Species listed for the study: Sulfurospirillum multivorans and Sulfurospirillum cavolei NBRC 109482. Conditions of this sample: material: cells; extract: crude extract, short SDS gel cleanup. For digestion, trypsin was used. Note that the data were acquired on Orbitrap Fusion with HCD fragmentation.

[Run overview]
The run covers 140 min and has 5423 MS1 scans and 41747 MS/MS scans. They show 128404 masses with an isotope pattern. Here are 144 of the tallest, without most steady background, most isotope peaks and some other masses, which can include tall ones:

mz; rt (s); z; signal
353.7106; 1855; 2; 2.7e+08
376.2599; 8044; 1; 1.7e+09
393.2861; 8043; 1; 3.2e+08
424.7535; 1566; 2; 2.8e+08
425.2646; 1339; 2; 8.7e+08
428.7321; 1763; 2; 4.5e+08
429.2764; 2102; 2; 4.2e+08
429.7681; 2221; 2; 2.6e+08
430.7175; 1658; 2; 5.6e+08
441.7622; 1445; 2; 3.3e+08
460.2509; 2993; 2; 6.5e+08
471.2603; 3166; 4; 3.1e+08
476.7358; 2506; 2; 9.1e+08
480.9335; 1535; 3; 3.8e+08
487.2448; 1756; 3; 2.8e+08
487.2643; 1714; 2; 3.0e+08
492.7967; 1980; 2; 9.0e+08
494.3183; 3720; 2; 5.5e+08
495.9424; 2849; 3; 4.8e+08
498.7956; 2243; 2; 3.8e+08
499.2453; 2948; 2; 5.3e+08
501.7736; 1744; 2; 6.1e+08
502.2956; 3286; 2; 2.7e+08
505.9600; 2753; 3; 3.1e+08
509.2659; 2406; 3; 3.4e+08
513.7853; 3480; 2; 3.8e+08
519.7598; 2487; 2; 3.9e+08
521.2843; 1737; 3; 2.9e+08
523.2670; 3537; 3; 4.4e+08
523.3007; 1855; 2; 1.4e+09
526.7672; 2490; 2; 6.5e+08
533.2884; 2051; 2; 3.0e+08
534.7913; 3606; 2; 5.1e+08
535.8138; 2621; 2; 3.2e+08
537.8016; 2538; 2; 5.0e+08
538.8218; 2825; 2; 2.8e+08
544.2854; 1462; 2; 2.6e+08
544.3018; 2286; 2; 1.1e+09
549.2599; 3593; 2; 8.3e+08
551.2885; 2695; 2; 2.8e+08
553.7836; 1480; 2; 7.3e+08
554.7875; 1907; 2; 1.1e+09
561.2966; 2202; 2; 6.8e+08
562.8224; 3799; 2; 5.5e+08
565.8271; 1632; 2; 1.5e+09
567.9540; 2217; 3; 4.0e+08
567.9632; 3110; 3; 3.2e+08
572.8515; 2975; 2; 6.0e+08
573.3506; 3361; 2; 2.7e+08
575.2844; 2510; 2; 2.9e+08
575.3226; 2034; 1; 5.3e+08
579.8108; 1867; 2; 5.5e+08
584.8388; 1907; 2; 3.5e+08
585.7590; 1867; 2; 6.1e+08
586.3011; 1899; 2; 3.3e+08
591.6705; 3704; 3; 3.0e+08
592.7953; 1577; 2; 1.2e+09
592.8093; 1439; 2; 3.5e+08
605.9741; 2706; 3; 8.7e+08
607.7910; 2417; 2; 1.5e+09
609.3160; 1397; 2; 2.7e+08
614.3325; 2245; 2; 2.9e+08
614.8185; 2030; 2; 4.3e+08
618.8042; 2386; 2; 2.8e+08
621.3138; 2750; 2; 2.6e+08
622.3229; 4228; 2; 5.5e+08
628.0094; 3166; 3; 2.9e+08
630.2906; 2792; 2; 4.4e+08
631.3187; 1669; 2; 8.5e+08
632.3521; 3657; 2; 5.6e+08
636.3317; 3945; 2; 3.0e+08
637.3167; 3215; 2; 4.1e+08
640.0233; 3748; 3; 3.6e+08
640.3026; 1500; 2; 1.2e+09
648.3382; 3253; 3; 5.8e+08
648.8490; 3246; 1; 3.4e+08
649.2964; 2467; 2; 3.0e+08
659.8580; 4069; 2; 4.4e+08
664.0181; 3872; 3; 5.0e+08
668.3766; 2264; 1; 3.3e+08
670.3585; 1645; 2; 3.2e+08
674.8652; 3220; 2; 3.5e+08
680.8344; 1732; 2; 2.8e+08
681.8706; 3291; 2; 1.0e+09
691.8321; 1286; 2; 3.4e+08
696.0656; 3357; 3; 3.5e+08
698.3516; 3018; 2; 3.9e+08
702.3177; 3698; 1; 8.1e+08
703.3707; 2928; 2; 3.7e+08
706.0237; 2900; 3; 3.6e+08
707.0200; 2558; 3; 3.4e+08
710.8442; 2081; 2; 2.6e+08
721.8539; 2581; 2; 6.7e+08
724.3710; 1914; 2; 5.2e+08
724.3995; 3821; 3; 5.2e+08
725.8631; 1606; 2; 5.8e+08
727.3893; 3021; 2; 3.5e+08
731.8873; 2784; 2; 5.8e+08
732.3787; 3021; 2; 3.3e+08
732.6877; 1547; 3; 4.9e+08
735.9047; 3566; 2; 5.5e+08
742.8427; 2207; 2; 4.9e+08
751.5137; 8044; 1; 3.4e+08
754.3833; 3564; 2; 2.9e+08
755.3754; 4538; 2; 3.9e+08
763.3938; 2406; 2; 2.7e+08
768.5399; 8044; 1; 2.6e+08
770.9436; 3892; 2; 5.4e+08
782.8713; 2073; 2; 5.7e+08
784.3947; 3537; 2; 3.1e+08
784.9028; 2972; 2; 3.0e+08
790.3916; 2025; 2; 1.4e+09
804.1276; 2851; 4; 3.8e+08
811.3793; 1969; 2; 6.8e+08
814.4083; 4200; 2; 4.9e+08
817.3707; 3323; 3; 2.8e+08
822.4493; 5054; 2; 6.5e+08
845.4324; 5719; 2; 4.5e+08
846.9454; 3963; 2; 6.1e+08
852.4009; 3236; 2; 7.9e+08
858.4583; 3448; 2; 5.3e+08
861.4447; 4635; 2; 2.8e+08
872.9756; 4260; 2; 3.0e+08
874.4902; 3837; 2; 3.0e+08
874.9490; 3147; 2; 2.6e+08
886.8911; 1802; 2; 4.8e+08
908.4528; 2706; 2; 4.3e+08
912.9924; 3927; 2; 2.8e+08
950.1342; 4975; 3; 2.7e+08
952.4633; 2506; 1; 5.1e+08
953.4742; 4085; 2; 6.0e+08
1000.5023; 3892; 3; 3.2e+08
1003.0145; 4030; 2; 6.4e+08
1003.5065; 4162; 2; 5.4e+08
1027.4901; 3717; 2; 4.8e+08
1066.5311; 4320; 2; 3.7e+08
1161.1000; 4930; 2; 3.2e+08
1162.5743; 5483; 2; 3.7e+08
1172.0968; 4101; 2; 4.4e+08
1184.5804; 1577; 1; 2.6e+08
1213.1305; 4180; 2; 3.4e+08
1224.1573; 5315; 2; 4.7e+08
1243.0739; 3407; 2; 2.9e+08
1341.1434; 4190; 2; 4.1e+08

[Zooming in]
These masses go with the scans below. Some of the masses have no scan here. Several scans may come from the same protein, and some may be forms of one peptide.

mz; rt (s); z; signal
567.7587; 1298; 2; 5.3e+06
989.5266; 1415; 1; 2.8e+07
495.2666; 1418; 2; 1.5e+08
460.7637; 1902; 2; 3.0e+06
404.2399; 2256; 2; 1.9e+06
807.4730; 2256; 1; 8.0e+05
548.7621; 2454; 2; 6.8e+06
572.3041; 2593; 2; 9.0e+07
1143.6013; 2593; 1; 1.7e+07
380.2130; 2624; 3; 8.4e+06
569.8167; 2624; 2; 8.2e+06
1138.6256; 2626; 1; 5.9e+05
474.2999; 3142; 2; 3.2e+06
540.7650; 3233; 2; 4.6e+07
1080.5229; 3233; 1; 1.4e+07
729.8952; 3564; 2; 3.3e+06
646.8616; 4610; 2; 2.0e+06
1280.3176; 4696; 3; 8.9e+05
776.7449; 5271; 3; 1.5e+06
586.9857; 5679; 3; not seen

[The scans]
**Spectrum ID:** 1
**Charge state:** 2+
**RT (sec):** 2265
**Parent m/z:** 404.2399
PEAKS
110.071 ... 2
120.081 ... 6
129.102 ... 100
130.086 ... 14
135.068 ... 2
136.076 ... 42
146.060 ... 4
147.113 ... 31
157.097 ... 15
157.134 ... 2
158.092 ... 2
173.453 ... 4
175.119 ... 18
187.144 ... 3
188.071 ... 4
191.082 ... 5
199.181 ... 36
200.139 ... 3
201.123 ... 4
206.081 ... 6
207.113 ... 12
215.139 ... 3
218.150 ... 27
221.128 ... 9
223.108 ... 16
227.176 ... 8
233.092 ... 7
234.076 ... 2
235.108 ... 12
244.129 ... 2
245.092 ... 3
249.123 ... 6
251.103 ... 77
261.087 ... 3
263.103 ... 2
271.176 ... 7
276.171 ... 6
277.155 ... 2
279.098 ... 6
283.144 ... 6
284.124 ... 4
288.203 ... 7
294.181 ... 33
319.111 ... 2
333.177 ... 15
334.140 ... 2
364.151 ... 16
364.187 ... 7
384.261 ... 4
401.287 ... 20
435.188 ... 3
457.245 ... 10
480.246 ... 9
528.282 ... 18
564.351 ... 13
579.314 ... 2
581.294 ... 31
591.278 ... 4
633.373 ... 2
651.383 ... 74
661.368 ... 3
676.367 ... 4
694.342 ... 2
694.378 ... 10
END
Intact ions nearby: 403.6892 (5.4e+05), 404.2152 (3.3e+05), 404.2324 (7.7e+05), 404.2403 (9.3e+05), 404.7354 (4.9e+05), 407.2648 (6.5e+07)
Peak identities:
mz,ion
175.119,y1 +R
288.203,y2 +L
401.287,y3 +L
564.351,y4 +Y
651.383,y5 +S
157.097,b2 +GV
244.129,b3 +S
158.092,y1-NH3
271.176,y2-NH3
384.261,y3-NH3
129.102,a2
364.187,int. SYL
136.076,immonium Y
Hits:
#1 GVSYLLR | 0.99

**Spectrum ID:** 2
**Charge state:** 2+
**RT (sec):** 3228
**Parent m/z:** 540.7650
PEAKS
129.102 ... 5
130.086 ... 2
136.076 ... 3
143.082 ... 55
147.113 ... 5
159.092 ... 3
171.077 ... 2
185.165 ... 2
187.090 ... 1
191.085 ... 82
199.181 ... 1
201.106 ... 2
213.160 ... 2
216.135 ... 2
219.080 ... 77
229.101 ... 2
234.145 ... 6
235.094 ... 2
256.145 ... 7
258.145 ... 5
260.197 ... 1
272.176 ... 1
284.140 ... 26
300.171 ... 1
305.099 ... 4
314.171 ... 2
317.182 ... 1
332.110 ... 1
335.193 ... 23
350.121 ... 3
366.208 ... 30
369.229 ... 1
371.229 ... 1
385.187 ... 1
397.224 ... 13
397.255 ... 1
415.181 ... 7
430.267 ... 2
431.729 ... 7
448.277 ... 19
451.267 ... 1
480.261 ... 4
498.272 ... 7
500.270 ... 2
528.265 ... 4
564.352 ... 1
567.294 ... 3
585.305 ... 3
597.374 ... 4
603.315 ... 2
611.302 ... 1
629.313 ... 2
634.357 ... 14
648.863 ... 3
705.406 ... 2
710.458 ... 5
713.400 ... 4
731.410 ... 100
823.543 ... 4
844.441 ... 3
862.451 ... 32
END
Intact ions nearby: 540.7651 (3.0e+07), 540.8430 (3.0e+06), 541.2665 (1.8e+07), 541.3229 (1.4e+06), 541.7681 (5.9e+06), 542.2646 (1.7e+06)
Peak identities:
mz,ion
147.113,y1 +K
234.145,y2 +S
335.193,y3 +T
448.277,y4 +I
634.357,y5 +W
731.410,y6 +P
366.208,y6^2
862.451,y7 +M
431.729,y7^2
219.080,b2 +SM
350.121,b3 +M
129.102,y1-H2O
130.086,y1-NH3
216.135,y2-H2O
317.182,y3-H2O
430.267,y4-H2O
713.400,y6-H2O
844.441,y7-H2O
332.110,b3-H2O
191.085,a2
201.106,int. MP-CO
229.101,int. MP
256.145,int. PW-CO
272.176,int. WI-CO
284.140,int. PW
300.171,int. WI
397.224,int. PWI
415.181,int. MPW
498.272,int. PWIT
528.265,int. MPWI
585.305,int. PWITS
159.092,immonium W
Hits:
#1 SMMPWITSK | 0.99

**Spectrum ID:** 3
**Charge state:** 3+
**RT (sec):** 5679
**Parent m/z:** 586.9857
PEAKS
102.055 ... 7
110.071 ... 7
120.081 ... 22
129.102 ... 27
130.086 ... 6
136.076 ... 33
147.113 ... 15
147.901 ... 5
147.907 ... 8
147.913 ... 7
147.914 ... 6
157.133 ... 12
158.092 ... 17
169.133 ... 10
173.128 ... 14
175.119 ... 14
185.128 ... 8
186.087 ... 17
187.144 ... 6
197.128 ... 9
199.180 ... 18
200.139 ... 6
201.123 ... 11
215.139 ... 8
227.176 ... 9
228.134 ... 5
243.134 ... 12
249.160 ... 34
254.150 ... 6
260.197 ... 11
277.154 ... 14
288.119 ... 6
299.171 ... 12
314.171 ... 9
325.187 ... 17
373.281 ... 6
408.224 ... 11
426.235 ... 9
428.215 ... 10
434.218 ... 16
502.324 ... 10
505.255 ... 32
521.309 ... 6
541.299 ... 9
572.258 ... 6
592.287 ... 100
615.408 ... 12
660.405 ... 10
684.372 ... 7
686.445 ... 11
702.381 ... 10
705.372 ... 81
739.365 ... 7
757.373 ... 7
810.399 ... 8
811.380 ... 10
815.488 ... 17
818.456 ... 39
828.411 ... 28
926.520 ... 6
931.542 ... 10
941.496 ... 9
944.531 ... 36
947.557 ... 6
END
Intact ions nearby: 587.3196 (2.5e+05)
Peak identities:
mz,ion
175.119,y1 +R
434.218,y3 +MQ
505.255,y4 +A
592.287,y5 +S
705.372,y6 +L
818.456,y7 +I
931.542,y8 +I
186.087,b2 +NA
299.171,b3 +L
428.215,b4 +E
541.299,b5 +L
757.373,b7 +SE
828.411,b8 +A
941.496,b9 +I
739.365,b7-H2O
810.399,b8-H2O
811.380,b8-NH3
158.092,a2
157.133,int. AL-CO
173.128,int. LS-CO
185.128,int. AL
199.180,int. II-CO
201.123,int. LS
215.139,int. LE-CO
227.176,int. II
243.134,int. LE
288.119,int. SEA
314.171,int. ALE
102.055,immonium E
Hits:
#1 NALELSEAIILSAMQR | 0.99

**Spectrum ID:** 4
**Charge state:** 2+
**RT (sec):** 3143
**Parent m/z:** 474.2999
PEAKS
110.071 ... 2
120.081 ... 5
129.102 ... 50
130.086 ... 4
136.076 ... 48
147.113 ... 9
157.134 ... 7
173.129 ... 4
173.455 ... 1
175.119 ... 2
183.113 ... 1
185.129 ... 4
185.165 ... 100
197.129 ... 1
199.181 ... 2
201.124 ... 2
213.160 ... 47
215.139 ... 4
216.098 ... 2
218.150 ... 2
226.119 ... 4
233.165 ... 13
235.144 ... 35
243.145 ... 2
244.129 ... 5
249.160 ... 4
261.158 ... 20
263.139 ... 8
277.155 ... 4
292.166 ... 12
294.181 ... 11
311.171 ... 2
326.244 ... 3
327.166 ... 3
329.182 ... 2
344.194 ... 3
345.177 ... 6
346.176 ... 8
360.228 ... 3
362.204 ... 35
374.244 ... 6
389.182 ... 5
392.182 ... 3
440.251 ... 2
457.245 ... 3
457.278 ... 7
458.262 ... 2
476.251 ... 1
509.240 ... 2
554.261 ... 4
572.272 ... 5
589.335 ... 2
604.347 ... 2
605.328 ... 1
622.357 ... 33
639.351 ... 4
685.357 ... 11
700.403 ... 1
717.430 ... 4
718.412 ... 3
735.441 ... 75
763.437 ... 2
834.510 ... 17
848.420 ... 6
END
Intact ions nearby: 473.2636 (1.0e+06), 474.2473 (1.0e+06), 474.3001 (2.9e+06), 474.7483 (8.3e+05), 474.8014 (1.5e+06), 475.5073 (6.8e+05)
Peak identities:
mz,ion
147.113,y1 +K
261.158,y2 +N
362.204,y3 +T
622.357,y5 +FL
735.441,y6 +L
834.510,y7 +V
213.160,b2 +IV
326.244,b3 +L
129.102,y1-H2O
130.086,y1-NH3
243.145,y2-H2O
244.129,y2-NH3
344.194,y3-H2O
345.177,y3-NH3
457.278,y4-H2O
458.262,y4-NH3
604.347,y5-H2O
605.328,y5-NH3
717.430,y6-H2O
718.412,y6-NH3
185.165,a2
197.129,int. LT-H2O
215.139,int. LT
216.098,int. TN
311.171,int. LTN-H2O
329.182,int. LTN
360.228,int. VLF
374.244,int. LFL
476.251,int. FLTN
120.081,immonium F
Hits:
#1 IVLFLTNK | 0.99

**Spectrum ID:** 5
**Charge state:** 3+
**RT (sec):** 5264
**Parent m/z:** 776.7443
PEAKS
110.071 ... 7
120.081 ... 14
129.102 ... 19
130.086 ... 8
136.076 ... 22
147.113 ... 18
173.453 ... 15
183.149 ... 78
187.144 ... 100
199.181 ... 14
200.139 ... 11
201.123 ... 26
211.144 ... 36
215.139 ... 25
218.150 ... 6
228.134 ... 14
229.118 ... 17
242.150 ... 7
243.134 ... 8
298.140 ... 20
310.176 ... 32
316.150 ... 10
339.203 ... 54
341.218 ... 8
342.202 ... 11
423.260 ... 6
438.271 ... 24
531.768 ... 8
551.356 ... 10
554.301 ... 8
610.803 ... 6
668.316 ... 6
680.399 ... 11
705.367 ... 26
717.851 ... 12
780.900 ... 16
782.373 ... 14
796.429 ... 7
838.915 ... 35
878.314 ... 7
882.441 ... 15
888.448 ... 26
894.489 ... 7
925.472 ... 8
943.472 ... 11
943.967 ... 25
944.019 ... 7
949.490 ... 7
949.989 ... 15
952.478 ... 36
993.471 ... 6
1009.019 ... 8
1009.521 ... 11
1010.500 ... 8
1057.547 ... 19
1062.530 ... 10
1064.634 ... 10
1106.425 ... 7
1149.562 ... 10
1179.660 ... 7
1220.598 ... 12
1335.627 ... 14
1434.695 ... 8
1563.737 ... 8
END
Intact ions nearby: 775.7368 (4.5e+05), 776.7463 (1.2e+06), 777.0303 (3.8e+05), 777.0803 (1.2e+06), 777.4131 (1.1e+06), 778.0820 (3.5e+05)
Peak identities:
mz,ion
147.113,y1 +K
310.176,y2 +Y
423.260,y3 +I
554.301,y4 +M
796.429,y6 +IE
925.472,y7 +E
1062.530,y8 +H
531.768,y8^2
1149.562,y9 +S
1220.598,y10 +A
610.803,y10^2
1335.627,y11 +D
668.316,y11^2
1434.695,y12 +V
717.851,y12^2
1563.737,y13 +E
782.373,y13^2
838.915,y14^2 +L
888.448,y15^2 +V
952.478,y16^2 +Q
1009.019,y17^2 +I
1057.547,y18^2 +P
705.367,y18^3
215.139,b2 +TL
1179.660,b11
129.102,y1-H2O
130.086,y1-NH3
943.472,y16-H2O^2
943.967,y16-NH3^2
187.144,a2
183.149,int. LP-CO
200.139,int. QV-CO
201.123,int. EV-CO
211.144,int. LP
228.134,int. QV
229.118,int. EV
242.150,int. IQ
243.134,int. LE
339.203,int. PIQ
341.218,int. IQV
342.202,int. VLE
438.271,int. PIQV
551.356,int. PIQVL
680.399,int. PIQVLE
110.071,immonium H
136.076,immonium Y
1009.521,y17^2+i
Hits:
#1 TLPIQVLEVDASHEIEMIYK | 0.99

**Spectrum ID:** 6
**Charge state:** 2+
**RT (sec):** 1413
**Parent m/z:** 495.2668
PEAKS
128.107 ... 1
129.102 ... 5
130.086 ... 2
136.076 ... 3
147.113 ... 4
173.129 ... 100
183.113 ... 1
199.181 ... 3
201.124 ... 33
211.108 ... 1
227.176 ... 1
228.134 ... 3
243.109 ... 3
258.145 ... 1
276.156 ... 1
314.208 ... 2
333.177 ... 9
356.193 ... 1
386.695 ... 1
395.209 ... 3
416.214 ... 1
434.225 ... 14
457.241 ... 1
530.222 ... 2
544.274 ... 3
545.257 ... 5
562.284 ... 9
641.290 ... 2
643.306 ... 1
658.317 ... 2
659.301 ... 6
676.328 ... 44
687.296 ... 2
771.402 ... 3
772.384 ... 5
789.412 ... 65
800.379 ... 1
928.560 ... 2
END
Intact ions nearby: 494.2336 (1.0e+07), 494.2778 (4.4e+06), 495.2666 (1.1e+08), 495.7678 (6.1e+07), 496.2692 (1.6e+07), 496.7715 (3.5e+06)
Peak identities:
mz,ion
147.113,y1 +K
276.156,y2 +E
333.177,y3 +G
434.225,y4 +T
562.284,y5 +Q
676.328,y6 +N
789.412,y7 +L
395.209,y7^2
201.124,b2 +SL
314.208,b3 +L
129.102,y1-H2O
130.086,y1-NH3
258.145,y2-H2O
416.214,y4-H2O
544.274,y5-H2O
545.257,y5-NH3
658.317,y6-H2O
659.301,y6-NH3
771.402,y7-H2O
772.384,y7-NH3
386.695,y7-NH3^2
183.113,b2-H2O
173.129,a2
199.181,int. LL-CO
227.176,int. LL
228.134,int. LN
243.109,int. NQ
356.193,int. LNQ
457.241,int. LNQT
Hits:
#1 SLLNQTGEK | 0.99

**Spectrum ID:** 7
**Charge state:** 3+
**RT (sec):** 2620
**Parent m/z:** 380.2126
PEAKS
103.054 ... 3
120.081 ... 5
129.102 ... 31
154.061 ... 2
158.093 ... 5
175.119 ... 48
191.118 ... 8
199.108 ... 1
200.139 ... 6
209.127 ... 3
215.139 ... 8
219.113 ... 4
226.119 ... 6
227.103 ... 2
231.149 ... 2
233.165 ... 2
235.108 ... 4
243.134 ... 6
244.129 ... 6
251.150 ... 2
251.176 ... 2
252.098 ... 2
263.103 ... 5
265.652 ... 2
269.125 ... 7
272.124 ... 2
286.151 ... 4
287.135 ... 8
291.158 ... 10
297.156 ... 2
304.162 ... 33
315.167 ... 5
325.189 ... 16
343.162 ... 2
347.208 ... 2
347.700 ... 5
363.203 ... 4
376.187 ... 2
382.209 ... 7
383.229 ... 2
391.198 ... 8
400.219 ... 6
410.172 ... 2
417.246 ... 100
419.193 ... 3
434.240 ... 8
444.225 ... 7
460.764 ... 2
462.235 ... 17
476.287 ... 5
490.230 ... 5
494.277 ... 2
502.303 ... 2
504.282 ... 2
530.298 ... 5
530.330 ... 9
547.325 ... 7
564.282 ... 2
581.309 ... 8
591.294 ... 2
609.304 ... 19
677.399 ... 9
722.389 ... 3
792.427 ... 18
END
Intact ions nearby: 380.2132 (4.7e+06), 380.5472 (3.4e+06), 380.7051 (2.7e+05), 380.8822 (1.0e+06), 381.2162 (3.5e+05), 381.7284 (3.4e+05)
Peak identities:
mz,ion
175.119,y1 +R
304.162,y2 +E
417.246,y3 +L
209.127,y3^2
530.330,y4 +I
677.399,y5 +F
792.427,y6 +D
460.764,y7^2 +K
219.113,b2 +FA
347.208,b3 +K
462.235,b4 +D
609.304,b5 +F
722.389,b6 +I
158.093,y1-NH3
286.151,y2-H2O
287.135,y2-NH3
400.219,y3-NH3
444.225,b4-H2O
591.294,b5-H2O
191.118,a2
434.240,a4
581.309,a5
200.139,int. AK
215.139,int. LE-CO
235.108,int. DF-CO
243.134,int. LE
244.129,int. KD
263.103,int. DF
315.167,int. AKD
376.187,int. DFI
391.198,int. KDF
504.282,int. KDFI
120.081,immonium F
Hits:
#1 FAKDFILER | 0.99

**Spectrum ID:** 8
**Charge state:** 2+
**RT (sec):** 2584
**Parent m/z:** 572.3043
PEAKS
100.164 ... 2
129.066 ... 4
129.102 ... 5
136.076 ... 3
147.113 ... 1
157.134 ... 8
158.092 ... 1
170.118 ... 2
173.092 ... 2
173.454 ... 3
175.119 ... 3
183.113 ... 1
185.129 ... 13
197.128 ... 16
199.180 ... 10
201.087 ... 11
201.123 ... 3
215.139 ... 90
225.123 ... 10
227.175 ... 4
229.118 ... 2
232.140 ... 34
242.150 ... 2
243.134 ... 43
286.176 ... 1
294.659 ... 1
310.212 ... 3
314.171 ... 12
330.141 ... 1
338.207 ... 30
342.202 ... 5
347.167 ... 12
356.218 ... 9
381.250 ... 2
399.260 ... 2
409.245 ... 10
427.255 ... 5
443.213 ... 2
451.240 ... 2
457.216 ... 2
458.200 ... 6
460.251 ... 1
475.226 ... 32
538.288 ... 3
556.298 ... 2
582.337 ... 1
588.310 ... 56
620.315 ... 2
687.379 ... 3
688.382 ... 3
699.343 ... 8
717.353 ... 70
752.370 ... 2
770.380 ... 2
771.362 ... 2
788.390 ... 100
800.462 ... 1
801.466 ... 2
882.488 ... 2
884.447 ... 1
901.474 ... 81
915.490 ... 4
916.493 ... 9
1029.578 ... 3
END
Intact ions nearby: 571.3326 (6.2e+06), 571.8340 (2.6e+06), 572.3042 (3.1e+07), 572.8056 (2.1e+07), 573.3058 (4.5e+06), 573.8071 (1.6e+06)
Peak identities:
mz,ion
175.119,y1 +R
232.140,y2 +G
347.167,y3 +D
475.226,y4 +Q
588.310,y5 +I
294.659,y5^2
717.353,y6 +E
788.390,y7 +A
901.474,y8 +L
451.240,y8^2
243.134,b2 +EI
356.218,b3 +L
427.255,b4 +A
556.298,b5 +E
158.092,y1-NH3
330.141,y3-NH3
457.216,y4-H2O
458.200,y4-NH3
699.343,y6-H2O
770.380,y7-H2O
771.362,y7-NH3
884.447,y8-NH3
225.123,b2-H2O
338.207,b3-H2O
409.245,b4-H2O
538.288,b5-H2O
215.139,a2
399.260,a4
157.134,int. LA-CO
173.092,int. AE-CO
185.129,int. LA
201.087,int. AE
242.150,int. IQ
314.171,int. LAE
Hits:
#1 EILAEIQDGR | 0.99
Further peaks fit a co-eluting peptide: ILDLVQNAGAK, charge 2, m/z 571.33; its peaks: y1 147.113, b2 227.175, b3 342.202, y5 460.251, y7 687.379, y8 800.462, y9 915.490

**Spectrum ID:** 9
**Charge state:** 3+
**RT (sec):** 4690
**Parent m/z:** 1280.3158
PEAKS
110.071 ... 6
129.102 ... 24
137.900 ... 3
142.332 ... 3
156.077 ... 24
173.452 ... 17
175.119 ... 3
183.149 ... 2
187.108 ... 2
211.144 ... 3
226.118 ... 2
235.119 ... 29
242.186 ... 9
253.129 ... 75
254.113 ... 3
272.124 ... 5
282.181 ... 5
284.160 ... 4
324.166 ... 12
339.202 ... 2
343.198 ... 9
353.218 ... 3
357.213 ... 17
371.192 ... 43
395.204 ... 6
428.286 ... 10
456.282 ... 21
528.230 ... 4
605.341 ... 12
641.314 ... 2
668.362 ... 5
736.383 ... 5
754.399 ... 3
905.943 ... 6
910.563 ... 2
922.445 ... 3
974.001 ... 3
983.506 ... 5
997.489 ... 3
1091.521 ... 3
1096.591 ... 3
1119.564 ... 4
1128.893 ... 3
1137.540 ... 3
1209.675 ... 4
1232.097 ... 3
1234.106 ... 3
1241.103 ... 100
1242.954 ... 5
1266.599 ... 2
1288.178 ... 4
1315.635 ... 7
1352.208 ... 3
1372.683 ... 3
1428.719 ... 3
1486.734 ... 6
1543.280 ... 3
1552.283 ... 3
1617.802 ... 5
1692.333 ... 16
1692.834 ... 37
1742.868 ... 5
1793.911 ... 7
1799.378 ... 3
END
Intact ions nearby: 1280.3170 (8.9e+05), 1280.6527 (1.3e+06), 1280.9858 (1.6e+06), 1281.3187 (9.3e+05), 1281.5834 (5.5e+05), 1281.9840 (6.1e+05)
Peak identities: -
Hits: unknown

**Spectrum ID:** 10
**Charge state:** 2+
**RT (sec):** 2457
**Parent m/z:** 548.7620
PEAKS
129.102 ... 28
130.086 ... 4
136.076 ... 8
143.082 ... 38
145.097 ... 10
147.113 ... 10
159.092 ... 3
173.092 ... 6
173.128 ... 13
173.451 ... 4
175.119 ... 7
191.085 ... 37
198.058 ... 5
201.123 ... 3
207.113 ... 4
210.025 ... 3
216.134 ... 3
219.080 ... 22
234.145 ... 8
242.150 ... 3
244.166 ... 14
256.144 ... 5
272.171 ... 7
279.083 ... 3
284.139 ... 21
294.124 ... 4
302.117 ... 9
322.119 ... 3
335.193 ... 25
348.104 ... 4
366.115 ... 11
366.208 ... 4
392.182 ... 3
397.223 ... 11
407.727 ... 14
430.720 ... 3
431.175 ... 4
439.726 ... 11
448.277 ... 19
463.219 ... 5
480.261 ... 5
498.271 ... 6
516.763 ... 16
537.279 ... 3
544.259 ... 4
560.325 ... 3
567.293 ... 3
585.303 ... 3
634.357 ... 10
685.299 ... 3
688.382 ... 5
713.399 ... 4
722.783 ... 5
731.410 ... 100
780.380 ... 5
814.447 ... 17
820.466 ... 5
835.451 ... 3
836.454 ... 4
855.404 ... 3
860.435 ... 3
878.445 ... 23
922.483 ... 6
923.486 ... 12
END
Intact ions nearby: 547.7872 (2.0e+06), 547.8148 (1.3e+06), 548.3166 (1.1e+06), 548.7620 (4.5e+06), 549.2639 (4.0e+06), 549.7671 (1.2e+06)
Against scan 2, this peptide measures about 15.99 Da heavier. Recurring here: scan 2's b2, y1, y2, y3, y4, y5, y6 and y6^2. Moved by the same mass, divided by the ion's charge: that scan's b3 to 366.115, y7 to 878.445, y7^2 to 439.726.
Peak identities:
mz,ion
147.113,y1 +K
234.145,y2 +S
335.193,y3 +T
448.277,y4 +I
634.357,y5 +W
731.410,y6 +P
366.208,y6^2
878.445,y7 +M(ox)
439.726,y7^2
219.080,b2 +SM
366.115,b3 +M(ox)
129.102,y1-H2O
130.086,y1-NH3
216.134,y2-H2O
713.399,y6-H2O
814.447,y7-CH4SO
860.435,y7-H2O
407.727,y7-CH4SO^2
430.720,y7-H2O^2
302.117,b3-CH4SO
348.104,b3-H2O
191.085,a2
516.763,precursor-CH4SO^2
256.144,int. PW-CO
279.083,int. MM(ox)
284.139,int. PW
397.223,int. PWI
431.175,int. M(ox)PW
498.271,int. PWIT
544.259,int. M(ox)PWI
585.303,int. PWITS
159.092,immonium W
Hits:
#1 SMM(ox)PWITSK | 0.99

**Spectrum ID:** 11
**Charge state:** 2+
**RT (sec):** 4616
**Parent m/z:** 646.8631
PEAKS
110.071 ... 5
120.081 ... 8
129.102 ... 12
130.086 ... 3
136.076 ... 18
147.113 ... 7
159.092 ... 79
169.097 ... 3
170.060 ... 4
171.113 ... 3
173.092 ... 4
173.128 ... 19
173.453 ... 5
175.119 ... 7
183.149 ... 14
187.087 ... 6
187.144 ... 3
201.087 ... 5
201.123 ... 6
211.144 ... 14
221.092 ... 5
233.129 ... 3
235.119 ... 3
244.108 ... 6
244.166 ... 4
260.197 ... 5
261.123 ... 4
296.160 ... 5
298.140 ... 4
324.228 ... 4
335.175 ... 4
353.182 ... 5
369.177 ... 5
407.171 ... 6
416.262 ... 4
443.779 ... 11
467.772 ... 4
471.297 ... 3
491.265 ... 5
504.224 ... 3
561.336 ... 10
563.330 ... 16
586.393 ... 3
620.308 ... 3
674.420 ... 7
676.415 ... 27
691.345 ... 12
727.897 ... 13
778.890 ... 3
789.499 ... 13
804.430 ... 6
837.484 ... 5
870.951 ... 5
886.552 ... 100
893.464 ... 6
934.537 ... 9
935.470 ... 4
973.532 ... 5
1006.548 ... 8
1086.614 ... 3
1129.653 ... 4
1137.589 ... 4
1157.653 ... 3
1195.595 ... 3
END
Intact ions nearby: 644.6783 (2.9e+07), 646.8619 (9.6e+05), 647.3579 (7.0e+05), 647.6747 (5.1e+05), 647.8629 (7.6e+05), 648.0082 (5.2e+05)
Peak identities:
mz,ion
175.119,y1 +R
416.262,y3 +IQ
563.330,y4 +F
676.415,y5 +I
789.499,y6 +I
886.552,y7 +P
443.779,y7^2
1129.653,y9 +GW
221.092,b2 +YG
407.171,b3 +W
504.224,b4 +P
183.149,int. PI-CO
211.144,int. PI
244.108,int. GW
324.228,int. PII
471.297,int. PIIF
120.081,immonium F
136.076,immonium Y
159.092,immonium W
Hits:
#1 YGWPIIFIQR | 0.99

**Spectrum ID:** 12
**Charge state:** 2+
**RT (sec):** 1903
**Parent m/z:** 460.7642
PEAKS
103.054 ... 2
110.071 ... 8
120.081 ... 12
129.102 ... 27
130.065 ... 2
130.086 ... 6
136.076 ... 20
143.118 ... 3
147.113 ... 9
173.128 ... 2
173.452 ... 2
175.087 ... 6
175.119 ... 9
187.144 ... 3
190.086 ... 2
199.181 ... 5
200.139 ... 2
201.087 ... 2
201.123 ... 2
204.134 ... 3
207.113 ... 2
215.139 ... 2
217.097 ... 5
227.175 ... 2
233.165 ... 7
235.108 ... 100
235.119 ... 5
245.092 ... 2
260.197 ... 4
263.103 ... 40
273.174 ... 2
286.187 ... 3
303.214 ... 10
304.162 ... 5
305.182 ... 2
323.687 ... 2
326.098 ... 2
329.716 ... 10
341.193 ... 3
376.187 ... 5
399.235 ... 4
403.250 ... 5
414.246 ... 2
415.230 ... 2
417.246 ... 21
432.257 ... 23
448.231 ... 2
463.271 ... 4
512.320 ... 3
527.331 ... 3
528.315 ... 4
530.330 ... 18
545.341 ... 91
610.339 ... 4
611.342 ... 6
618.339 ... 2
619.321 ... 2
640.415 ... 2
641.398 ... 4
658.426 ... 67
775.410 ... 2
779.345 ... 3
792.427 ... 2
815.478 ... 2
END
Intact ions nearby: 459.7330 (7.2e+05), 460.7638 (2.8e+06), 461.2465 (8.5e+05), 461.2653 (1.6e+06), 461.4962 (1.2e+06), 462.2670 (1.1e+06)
Peak identities:
mz,ion
147.113,y1 +K
303.214,y2 +R
432.257,y3 +E
545.341,y4 +L
273.174,y4^2
658.426,y5 +I
329.716,y5^2
403.250,y6^2 +F
263.103,b2 +DF
376.187,b3 +I
129.102,y1-H2O
130.086,y1-NH3
286.187,y2-NH3
414.246,y3-H2O
415.230,y3-NH3
527.331,y4-H2O
528.315,y4-NH3
640.415,y5-H2O
641.398,y5-NH3
245.092,b2-H2O
235.108,a2
199.181,int. IL-CO
227.175,int. IL
399.235,int. LER
512.320,int. ILER
120.081,immonium F
Hits:
#1 DFILERK | 0.70
#2 DFLLERK | 0.30
The sequence fits with Ile and with Leu.

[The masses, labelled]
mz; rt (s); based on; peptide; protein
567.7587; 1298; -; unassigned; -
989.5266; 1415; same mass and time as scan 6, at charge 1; SLLNQTGEK; ilvC
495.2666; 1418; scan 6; SLLNQTGEK; ilvC
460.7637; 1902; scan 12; DFILERK (I or L uncertain); ilvC
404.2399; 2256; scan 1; GVSYLLR; tmk
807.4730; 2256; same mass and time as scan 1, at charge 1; GVSYLLR; tmk
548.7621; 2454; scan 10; SMM(ox)PWITSK; ilvC
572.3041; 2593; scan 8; EILAEIQDGR; ilvC
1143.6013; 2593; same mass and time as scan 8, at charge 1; EILAEIQDGR; ilvC
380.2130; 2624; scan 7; FAKDFILER; ilvC
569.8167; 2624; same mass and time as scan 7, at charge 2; FAKDFILER; ilvC
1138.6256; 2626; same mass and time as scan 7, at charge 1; FAKDFILER; ilvC
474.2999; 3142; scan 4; IVLFLTNK; tmk
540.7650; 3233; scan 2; SMMPWITSK; ilvC
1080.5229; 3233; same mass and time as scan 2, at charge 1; SMMPWITSK; ilvC
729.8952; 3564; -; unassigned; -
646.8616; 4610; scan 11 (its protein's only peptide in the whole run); YGWPIIFIQR; Membrane protein (A0AA86AKA4) (rests on one peptide)
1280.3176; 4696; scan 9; unassigned; -
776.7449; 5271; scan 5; TLPIQVLEVDASHEIEMIYK; tmk
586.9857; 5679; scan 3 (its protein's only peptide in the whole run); NALELSEAIILSAMQR; Succinate dehydrogenase flavoprotein subunit-like protein (A0AA86AKX3) (rests on one peptide)

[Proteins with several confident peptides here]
- Scans 1, 4 and 5: 3 peptides of Thymidylate kinase (tmk, A0AA86ALP5). These scans cover residues 124-131, 150-156 and 167-186 of its 194 residues.
- Scans 2, 6, 7, 8, 10 and 12: 5 peptides of Ketol-acid reductoisomerase (NADP(+)) (ilvC, A0AA86AKT8). These scans cover residues 278-297, 313-321 and 324-332 of its 340 residues.